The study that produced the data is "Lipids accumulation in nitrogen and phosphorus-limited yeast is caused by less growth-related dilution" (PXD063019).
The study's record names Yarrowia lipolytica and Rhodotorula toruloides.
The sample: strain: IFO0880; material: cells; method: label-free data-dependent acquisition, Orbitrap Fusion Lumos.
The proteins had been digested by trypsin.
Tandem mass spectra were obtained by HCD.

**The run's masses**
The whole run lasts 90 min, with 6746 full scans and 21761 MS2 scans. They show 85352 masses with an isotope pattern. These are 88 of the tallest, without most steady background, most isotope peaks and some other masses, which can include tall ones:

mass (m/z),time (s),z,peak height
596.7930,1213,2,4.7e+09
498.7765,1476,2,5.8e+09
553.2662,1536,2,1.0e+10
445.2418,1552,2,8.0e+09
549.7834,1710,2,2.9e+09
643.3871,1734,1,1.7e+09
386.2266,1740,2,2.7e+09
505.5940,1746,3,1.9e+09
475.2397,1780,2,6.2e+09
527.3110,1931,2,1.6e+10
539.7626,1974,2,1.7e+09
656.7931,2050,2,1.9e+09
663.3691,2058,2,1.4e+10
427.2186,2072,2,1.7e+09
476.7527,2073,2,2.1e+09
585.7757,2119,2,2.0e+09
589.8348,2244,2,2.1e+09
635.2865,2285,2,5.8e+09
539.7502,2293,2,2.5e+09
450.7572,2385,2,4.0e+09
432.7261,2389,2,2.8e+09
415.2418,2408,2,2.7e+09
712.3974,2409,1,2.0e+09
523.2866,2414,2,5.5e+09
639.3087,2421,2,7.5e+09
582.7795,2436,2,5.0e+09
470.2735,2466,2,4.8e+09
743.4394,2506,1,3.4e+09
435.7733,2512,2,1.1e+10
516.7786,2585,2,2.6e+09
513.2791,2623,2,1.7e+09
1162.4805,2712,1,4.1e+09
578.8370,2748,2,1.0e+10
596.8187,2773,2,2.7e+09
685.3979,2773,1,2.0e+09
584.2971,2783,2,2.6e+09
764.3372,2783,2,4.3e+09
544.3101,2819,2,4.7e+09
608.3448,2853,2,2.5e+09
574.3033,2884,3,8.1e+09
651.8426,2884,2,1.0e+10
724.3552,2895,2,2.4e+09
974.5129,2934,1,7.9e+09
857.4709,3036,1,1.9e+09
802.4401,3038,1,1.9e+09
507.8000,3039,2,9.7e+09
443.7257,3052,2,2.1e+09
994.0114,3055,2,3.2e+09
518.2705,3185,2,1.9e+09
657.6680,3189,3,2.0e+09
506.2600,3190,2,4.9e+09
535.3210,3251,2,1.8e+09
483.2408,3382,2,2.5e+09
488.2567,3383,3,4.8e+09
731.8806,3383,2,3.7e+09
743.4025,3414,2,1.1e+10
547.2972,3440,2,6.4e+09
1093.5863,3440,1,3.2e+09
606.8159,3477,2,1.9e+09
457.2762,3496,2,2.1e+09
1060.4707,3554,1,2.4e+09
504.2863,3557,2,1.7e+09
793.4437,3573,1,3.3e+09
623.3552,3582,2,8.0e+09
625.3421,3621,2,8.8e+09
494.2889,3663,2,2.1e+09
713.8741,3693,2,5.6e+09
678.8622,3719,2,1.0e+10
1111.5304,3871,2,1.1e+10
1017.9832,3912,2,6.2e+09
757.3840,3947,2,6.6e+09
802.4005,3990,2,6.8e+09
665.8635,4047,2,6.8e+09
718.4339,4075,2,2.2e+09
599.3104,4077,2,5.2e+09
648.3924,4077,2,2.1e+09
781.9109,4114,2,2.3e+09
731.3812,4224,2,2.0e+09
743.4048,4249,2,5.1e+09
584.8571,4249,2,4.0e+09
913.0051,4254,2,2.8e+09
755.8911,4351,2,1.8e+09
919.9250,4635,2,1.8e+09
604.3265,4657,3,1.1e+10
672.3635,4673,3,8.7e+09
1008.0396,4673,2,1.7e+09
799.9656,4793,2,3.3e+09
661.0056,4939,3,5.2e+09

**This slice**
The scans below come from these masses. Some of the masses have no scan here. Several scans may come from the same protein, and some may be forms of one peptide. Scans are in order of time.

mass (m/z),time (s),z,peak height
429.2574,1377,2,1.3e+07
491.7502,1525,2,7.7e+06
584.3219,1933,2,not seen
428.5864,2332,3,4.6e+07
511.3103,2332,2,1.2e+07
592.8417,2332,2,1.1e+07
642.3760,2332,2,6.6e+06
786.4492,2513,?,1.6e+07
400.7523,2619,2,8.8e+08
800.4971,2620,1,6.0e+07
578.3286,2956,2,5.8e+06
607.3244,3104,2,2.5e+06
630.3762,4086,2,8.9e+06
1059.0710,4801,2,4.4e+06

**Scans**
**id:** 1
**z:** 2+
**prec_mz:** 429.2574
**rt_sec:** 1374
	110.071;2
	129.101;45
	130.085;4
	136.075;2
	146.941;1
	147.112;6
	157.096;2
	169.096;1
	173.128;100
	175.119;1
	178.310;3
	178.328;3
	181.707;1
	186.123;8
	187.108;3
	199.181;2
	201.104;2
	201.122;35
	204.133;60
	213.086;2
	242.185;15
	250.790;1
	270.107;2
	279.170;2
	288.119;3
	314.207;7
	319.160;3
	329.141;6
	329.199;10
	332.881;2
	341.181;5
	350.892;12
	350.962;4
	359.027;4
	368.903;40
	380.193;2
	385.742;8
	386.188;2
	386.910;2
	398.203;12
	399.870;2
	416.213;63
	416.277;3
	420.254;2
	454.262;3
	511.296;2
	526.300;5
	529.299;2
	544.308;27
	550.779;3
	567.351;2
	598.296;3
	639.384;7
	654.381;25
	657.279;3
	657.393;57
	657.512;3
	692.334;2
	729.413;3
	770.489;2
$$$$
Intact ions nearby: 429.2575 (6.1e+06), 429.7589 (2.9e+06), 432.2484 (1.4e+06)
Fragment assignments:
y1	147.112
y2	204.133
y3	319.160
y4	416.213
y5	544.308
y6	657.393
y6++	329.199
y7++	385.742
b2	201.122
b3	314.207
b6	654.381
y1-H2O	129.101
y1-NH3	130.085
y2-H2O	186.123
y2-NH3	187.108
y4-H2O	398.203
y5-H2O	526.300
y6-H2O	639.384
a2	173.128
precursor-H2O++	420.254
int. PD	213.086
int. LK	242.185
int. PDG	270.107
int. KPD	341.181
int. LKPD	454.262
Matches:
* SLLKPDGK (confidence 99%)
From: Putative N6-adenine methyltransferase-domain containing protein (FGENESH: predicted gene_10.313, A0A0K3CMB5)

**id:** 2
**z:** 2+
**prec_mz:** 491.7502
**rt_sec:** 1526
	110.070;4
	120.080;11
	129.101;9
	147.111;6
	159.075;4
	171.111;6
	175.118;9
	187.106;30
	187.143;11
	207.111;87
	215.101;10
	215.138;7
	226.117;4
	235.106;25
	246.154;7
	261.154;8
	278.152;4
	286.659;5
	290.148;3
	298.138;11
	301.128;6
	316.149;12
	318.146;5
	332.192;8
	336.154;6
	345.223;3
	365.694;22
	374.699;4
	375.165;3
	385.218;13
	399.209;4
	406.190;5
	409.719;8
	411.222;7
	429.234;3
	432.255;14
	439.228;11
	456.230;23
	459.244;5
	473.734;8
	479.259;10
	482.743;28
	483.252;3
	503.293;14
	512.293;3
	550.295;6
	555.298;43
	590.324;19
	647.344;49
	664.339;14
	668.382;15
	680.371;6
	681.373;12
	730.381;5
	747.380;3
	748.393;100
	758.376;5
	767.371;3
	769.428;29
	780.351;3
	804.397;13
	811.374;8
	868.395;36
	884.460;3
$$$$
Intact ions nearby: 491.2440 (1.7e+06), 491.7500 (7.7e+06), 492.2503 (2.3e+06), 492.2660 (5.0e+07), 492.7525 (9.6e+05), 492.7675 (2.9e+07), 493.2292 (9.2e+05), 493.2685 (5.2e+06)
Fragment assignments:
y1	175.118
y2	246.154
y3	345.223
y4	432.255
y5	503.293
y6	590.324
y7	647.344
y8	748.393
y8++	374.699
b2	235.106
b3	336.154
y6-H2O++	286.659
y8-H2O	730.381
y8-H2O++	365.694
y9-H2O++	439.228
b3-H2O	318.146
b4-H2O	375.165
a2	207.111
precursor-H2O++	482.743
int. TG	159.075
int. VA	171.111
int. SV	187.106
Imm-F	120.080
Matches:
* SFTGSASVAR (confidence 99%)
From: BY PROTMAP: gi|342321216|gb|EGU13151.1| Peroxin Pex14/17-Penicillium chrysogenum [Rhodotorula glutinis ATCC 204091] (FGENESH: predicted gene_12.85, A0A0K3CK35)
Likely also present: DVTIVGHSR (2+, m/z 492.27): b2 215.101, b3 316.149, y3 399.209, b4 429.234, y4 456.230, y5 555.298, y6 668.382, y7 769.428

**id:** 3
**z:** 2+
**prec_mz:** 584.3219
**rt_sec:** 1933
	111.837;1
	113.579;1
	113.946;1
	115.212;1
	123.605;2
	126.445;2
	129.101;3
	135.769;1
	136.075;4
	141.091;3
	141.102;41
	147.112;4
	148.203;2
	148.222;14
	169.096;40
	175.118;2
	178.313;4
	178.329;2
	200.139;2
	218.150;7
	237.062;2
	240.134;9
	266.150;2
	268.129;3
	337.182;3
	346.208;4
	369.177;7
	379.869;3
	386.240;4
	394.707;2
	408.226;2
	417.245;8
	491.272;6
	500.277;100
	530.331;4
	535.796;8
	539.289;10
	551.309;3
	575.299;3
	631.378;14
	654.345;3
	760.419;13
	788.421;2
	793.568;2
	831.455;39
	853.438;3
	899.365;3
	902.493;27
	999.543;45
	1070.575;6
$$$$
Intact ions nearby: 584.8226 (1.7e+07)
Fragment assignments:
y1	147.112
y2	218.150
y3	346.208
y4	417.245
y5	530.331
y6	631.378
y7	760.419
y8	831.455
y9	902.493
y10	999.543
y10++	500.277
y11	1070.575
y11++	535.796
b2	169.096
b3	266.150
b4	337.182
b5	408.226
y1-H2O	129.101
y2-H2O	200.139
y10-H2O++	491.272
a2	141.102
int. APA	240.134
int. PAAE	369.177
Matches:
* PAPAAETLAQAK (confidence 99%)
From: BY PROTMAP: gi|472582692|gb|EMS20370.1| pentatricopeptide repeat protein [Rhodosporidium toruloides NP11] gi|647398986|emb|CDR43350.1| RHTO0S08e00386g1_1 [Rhodosporidium toruloides] (FGENESH: predicted gene_5.269, A0A0K3CD92)

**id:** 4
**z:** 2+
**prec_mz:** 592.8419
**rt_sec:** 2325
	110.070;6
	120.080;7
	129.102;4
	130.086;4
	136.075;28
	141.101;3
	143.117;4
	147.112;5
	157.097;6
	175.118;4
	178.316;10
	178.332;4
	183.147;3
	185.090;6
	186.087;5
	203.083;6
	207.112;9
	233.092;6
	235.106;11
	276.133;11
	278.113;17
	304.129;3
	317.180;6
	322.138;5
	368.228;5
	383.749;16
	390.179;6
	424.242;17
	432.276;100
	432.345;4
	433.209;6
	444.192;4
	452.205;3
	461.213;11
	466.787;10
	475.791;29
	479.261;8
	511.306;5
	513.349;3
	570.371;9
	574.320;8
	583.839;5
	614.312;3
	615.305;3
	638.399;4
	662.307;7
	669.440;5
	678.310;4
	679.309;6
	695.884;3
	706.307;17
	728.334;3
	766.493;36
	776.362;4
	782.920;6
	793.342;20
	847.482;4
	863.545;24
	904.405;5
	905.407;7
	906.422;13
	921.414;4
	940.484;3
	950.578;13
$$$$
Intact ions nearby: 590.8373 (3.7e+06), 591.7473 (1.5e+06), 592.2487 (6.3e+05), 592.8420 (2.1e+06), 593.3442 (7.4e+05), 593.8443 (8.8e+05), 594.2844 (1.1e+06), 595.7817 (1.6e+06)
Fragment assignments:
y1	147.112
y4	513.349
y5	570.371
y6	669.440
y7	766.493
y7++	383.749
y8	863.545
y8++	432.276
y9	950.578
y9++	475.791
y10++	511.306
b2	235.106
b3	322.138
b6	615.305
y1-H2O	129.102
y1-NH3	130.086
y9-H2O++	466.787
b3-H2O	304.129
a2	207.112
precursor-H2O++	583.839
int. VG	157.097
int. SP	185.090
Imm-Y	136.075
Matches:
* YASPPVGPLRK (confidence 99%)
From: Putative N6-adenine methyltransferase-domain containing protein (FGENESH: predicted gene_10.313, A0A0K3CMB5)

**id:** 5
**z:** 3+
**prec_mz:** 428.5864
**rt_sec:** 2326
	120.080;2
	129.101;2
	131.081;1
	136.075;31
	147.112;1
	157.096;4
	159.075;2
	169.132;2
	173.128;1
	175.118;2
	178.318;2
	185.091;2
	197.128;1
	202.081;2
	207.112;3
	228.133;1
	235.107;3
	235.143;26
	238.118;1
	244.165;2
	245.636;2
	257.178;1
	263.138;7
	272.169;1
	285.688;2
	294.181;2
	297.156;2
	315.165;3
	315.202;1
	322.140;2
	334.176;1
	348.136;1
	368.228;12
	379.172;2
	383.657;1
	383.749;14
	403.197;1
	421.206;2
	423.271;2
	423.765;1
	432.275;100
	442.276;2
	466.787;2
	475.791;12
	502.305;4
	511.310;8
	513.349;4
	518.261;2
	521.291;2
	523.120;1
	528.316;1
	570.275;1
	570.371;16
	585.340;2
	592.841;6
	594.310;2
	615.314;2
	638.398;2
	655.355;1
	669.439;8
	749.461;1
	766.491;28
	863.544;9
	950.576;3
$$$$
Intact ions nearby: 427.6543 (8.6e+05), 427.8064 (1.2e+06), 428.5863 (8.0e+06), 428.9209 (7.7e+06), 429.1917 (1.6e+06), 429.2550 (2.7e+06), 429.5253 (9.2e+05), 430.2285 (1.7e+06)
Compared with scan 4, this peptide measures about 99.07 Da heavier. The two peak together, so the shorter may have broken off the longer in the ion source. The peaks in common include scan 4's y6, y7, y7++, y8, y8++, y9, y9++ and y10++. Shifted by that mass: scan 4's b2 to 334.176 (b3 here), b3 to 421.206 (b4 here).
Fragment assignments:
y1	147.112
y4	513.349
y4++	257.178
y5	570.371
y5++	285.688
y6	669.439
y7	766.491
y7++	383.749
y8	863.544
y8++	432.275
y9	950.576
y9++	475.791
y10++	511.310
y11++	592.841
b2	263.138
b3	334.176
b4	421.206
b5	518.261
b6	615.314
y1-H2O	129.101
y7-NH3	749.461
y8-NH3++	423.765
y9-H2O++	466.787
y10-H2O++	502.305
b4-H2O	403.197
a2	235.143
int. AS-CO	131.081
int. VG	157.096
int. AS	159.075
int. PV-CO	169.132
int. SP	185.091
int. PV	197.128
int. YA-CO	207.112
int. YA	235.107
int. PPV	294.181
int. YAS	322.140
Imm-Y	136.075
Matches:
* VYASPPVGPLRK (confidence 99%)
From: Putative N6-adenine methyltransferase-domain containing protein (FGENESH: predicted gene_10.313, A0A0K3CMB5)

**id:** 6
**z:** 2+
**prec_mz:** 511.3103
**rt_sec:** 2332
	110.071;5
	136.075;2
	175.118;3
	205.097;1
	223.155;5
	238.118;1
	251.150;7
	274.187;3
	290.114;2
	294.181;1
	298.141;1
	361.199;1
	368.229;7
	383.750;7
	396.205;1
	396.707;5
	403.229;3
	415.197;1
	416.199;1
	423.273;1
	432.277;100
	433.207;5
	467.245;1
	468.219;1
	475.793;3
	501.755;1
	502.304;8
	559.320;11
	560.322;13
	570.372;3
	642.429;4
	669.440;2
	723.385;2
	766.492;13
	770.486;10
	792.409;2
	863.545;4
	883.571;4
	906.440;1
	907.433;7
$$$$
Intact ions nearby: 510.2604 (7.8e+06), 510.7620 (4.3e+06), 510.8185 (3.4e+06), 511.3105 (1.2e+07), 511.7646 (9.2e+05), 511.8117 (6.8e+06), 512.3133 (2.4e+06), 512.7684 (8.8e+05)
Compared with scan 4, this peptide measures about 163.06 Da lighter. The two peak together, so the shorter may have broken off the longer in the ion source. Recurring here: scan 4's y5, y6, y7, y7++, y8, y8++ and y9++.
Fragment assignments:
y5	570.372
y6	669.440
y7	766.492
y7++	383.750
y8	863.545
y8++	432.277
y9++	475.793
b3-H2O	238.118
precursor-H2O++	502.304
int. PPV	294.181
Matches:
* ASPPVGPLRK (confidence 99%)
From: Putative N6-adenine methyltransferase-domain containing protein (FGENESH: predicted gene_10.313, A0A0K3CMB5)

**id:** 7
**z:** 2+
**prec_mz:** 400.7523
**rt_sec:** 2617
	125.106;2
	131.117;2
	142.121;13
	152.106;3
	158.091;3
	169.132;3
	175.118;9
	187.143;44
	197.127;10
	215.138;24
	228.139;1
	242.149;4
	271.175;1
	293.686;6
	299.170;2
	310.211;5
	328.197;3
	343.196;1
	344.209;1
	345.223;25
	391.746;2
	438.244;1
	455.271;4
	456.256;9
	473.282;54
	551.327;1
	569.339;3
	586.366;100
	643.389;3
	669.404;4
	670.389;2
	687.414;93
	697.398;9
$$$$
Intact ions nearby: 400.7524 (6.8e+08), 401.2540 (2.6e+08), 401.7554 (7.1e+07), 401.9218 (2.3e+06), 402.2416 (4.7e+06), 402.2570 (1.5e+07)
Fragment assignments:
y1	175.118
y3	345.223
y4	473.282
y5	586.366
y5++	293.686
y6	687.414
y6++	344.209
b2	215.138
y1-NH3	158.091
y2-NH3	271.175
y3-NH3	328.197
y4-H2O	455.271
y4-NH3	456.256
y5-NH3	569.339
y6-H2O	669.404
y6-NH3	670.389
b2-H2O	197.127
b3-H2O	310.211
a2	187.143
precursor-H2O++	391.746
int. IQ	242.149
int. IQG	299.170
int. TIQ	343.196
Matches:
* ITIQGLR (confidence 99%)
From: BY PROTMAP: gi|472582085|gb|EMS19787.1| splicing factor, arginine/serine-rich 4 [Rhodosporidium toruloides NP11] gi|647394323|emb|CDR35552.1| RHTO0S01e01860g1_1 [Rhodosporidium toruloides] (FGENESH: predicted gene_10.269, A0A0K3CQT7)

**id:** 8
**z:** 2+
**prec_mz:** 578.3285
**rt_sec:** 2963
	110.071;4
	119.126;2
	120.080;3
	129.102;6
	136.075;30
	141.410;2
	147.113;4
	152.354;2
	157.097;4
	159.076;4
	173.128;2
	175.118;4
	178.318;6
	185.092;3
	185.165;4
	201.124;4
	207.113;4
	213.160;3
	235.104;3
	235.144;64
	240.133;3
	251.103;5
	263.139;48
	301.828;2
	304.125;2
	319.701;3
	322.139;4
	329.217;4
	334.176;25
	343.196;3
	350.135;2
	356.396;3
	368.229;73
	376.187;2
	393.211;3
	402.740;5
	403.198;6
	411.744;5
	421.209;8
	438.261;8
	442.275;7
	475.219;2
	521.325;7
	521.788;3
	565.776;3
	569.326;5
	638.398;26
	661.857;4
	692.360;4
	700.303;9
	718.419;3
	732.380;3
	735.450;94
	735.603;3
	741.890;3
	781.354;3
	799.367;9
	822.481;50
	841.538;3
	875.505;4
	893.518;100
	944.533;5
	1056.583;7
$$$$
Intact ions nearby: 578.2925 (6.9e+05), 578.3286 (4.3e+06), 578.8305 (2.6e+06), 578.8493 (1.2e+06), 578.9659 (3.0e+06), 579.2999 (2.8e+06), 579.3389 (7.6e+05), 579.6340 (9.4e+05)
Relative to scan 5, this peptide measures about 128.09 Da lighter. Recurring here: that scan's b2, b3 and b4. Moved by the same mass, divided by the ion's charge: scan 5's y5 to 442.275 (y4 here), y7 to 638.398 (y6 here), y7++ to 319.701 (y6++ here), y8 to 735.450 (y7 here), y8++ to 368.229 (y7++ here).
Fragment assignments:
y1	175.118
y4	442.275
y6	638.398
y6++	319.701
y7	735.450
y7++	368.229
y8	822.481
y8++	411.744
y9	893.518
y10	1056.583
b2	263.139
b3	334.176
b4	421.209
y7-NH3	718.419
y8-H2O++	402.740
y9-H2O	875.505
y9-H2O++	438.261
b4-H2O	403.198
a2	235.144
a4	393.211
precursor-H2O++	569.326
int. VG-CO	129.102
int. VG	157.097
int. AS	159.076
int. SP	185.092
int. YAS	322.139
Imm-Y	136.075
Matches:
* VYASPPVGPLR (confidence 99%)
From: Putative N6-adenine methyltransferase-domain containing protein (FGENESH: predicted gene_10.313, A0A0K3CMB5)

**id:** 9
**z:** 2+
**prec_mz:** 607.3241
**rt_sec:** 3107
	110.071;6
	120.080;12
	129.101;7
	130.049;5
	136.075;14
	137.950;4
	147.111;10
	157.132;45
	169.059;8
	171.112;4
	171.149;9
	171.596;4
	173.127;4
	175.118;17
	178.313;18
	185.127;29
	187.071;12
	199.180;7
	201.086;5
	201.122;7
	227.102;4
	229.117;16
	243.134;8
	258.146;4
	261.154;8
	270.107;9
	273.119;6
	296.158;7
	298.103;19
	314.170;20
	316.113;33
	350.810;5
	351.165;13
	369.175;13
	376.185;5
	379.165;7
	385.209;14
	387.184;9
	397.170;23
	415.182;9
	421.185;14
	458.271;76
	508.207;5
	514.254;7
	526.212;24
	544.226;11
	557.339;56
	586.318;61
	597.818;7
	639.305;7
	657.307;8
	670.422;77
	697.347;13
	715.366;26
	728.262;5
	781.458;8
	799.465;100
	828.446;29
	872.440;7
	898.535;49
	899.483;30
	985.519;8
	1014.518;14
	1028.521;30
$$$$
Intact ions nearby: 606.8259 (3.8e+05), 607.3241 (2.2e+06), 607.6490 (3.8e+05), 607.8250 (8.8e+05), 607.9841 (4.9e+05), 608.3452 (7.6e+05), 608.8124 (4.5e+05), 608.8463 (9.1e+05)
Fragment assignments:
y1	175.118
y4	458.271
y5	557.339
y6	670.422
y7	799.465
y8	898.535
b2	187.071
b3	316.113
b4	415.182
b5	544.226
b6	657.307
y7-H2O	781.458
b2-H2O	169.059
b3-H2O	298.103
b4-H2O	397.170
b5-H2O	526.212
a4	387.184
int. EV-CO	201.122
int. EV	229.117
int. EI	243.134
Matches:
* EGEVEIVPSVR (confidence 99%)
From: DNA replication complex GINS protein PSF2 (Rt10032_c18g6019, A0A511KNP5)

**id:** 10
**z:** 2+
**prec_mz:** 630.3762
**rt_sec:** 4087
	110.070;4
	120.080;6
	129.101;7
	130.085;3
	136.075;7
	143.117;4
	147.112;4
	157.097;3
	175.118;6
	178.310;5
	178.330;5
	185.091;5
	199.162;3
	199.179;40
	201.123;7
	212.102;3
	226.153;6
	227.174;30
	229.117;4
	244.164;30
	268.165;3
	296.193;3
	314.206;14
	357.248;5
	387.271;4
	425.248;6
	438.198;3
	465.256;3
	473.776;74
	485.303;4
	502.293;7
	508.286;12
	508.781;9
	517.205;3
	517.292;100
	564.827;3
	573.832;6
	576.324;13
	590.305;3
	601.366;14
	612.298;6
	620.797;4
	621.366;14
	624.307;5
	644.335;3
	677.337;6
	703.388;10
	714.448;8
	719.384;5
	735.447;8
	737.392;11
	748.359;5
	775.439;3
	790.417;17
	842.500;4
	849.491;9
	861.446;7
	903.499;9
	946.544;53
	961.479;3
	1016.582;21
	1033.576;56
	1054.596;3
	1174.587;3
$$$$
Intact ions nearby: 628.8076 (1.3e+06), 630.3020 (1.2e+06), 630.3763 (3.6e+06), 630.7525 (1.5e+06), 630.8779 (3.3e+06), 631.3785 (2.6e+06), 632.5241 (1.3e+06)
Fragment assignments: no assignments
Matches: unassigned

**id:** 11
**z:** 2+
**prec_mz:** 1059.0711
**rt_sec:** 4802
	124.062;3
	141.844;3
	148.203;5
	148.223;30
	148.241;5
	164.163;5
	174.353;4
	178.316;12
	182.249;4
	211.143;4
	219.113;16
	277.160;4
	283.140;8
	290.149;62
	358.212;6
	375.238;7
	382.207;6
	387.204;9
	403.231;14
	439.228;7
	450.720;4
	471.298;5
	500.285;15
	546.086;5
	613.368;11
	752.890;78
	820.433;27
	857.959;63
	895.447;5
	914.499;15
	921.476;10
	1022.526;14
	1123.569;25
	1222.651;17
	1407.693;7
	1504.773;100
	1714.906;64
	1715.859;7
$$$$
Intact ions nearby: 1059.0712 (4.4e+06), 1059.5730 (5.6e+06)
Fragment assignments:
y3	439.228
y7	820.433
y8	921.476
y9	1022.526
y10	1123.569
y11	1222.651
y14	1504.773
y14++	752.890
y16	1714.906
y16++	857.959
y17++	914.499
b2	219.113
b3	290.149
b4	403.231
b5	500.285
b6	613.368
a4	375.238
int. LP	211.143
int. PGQ	283.140
int. PGQV	382.207
Matches:
* AFALPLPGQVTTTPQGVTYR (confidence 99%)
From: FGENESH: predicted gene_7.461 protein (FGENESH: predicted gene_7.461, A0A0K3CI88)

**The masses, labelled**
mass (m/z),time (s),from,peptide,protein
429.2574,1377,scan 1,SLLKPDGK,Putative N6-adenine methyltransferase-domain containing protein (A0A0K3CMB5)
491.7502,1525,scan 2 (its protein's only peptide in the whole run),SFTGSASVAR,BY PROTMAP: gi|342321216|gb|EGU13151.1| Peroxin Pex14/17-Penicillium chrysogenum [Rhodotorula glutinis ATCC 204091] (A0A0K3CK35) (rests on one peptide)
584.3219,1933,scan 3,PAPAAETLAQAK,BY PROTMAP: gi|472582692|gb|EMS20370.1| pentatricopeptide repeat protein [Rhodosporidium toruloides NP11] gi|647398986|emb|CDR43350.1| RHTO0S08e00386g1_1 [Rhodosporidium toruloides] (A0A0K3CD92)
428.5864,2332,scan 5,VYASPPVGPLRK,Putative N6-adenine methyltransferase-domain containing protein (A0A0K3CMB5)
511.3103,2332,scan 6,ASPPVGPLRK,Putative N6-adenine methyltransferase-domain containing protein (A0A0K3CMB5)
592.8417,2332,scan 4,YASPPVGPLRK,Putative N6-adenine methyltransferase-domain containing protein (A0A0K3CMB5)
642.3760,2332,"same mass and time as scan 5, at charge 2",VYASPPVGPLRK,Putative N6-adenine methyltransferase-domain containing protein (A0A0K3CMB5)
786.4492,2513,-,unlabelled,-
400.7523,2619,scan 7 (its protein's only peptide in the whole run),ITIQGLR,"BY PROTMAP: gi|472582085|gb|EMS19787.1| splicing factor, arginine/serine-rich 4 [Rhodosporidium toruloides NP11] gi|647394323|emb|CDR35552.1| RHTO0S01e01860g1_1 [Rhodosporidium toruloides] (A0A0K3CQT7) (rests on one peptide)"
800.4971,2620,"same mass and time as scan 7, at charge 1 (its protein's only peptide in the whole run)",ITIQGLR,"BY PROTMAP: gi|472582085|gb|EMS19787.1| splicing factor, arginine/serine-rich 4 [Rhodosporidium toruloides NP11] gi|647394323|emb|CDR35552.1| RHTO0S01e01860g1_1 [Rhodosporidium toruloides] (A0A0K3CQT7) (rests on one peptide)"
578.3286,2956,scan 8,VYASPPVGPLR,Putative N6-adenine methyltransferase-domain containing protein (A0A0K3CMB5)
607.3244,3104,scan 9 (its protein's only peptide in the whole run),EGEVEIVPSVR,DNA replication complex GINS protein PSF2 (A0A511KNP5) (rests on one peptide)
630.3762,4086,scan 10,unlabelled,-
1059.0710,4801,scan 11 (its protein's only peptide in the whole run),AFALPLPGQVTTTPQGVTYR,FGENESH: predicted gene_7.461 protein (A0A0K3CI88) (rests on one peptide)

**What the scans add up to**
- Scans 1, 4, 5, 6 and 8: 5 peptides of Putative N6-adenine methyltransferase-domain containing protein (FGENESH: predicted gene_10.313, A0A0K3CMB5). These scans cover residues 195-202 and 218-229 of its 265 residues.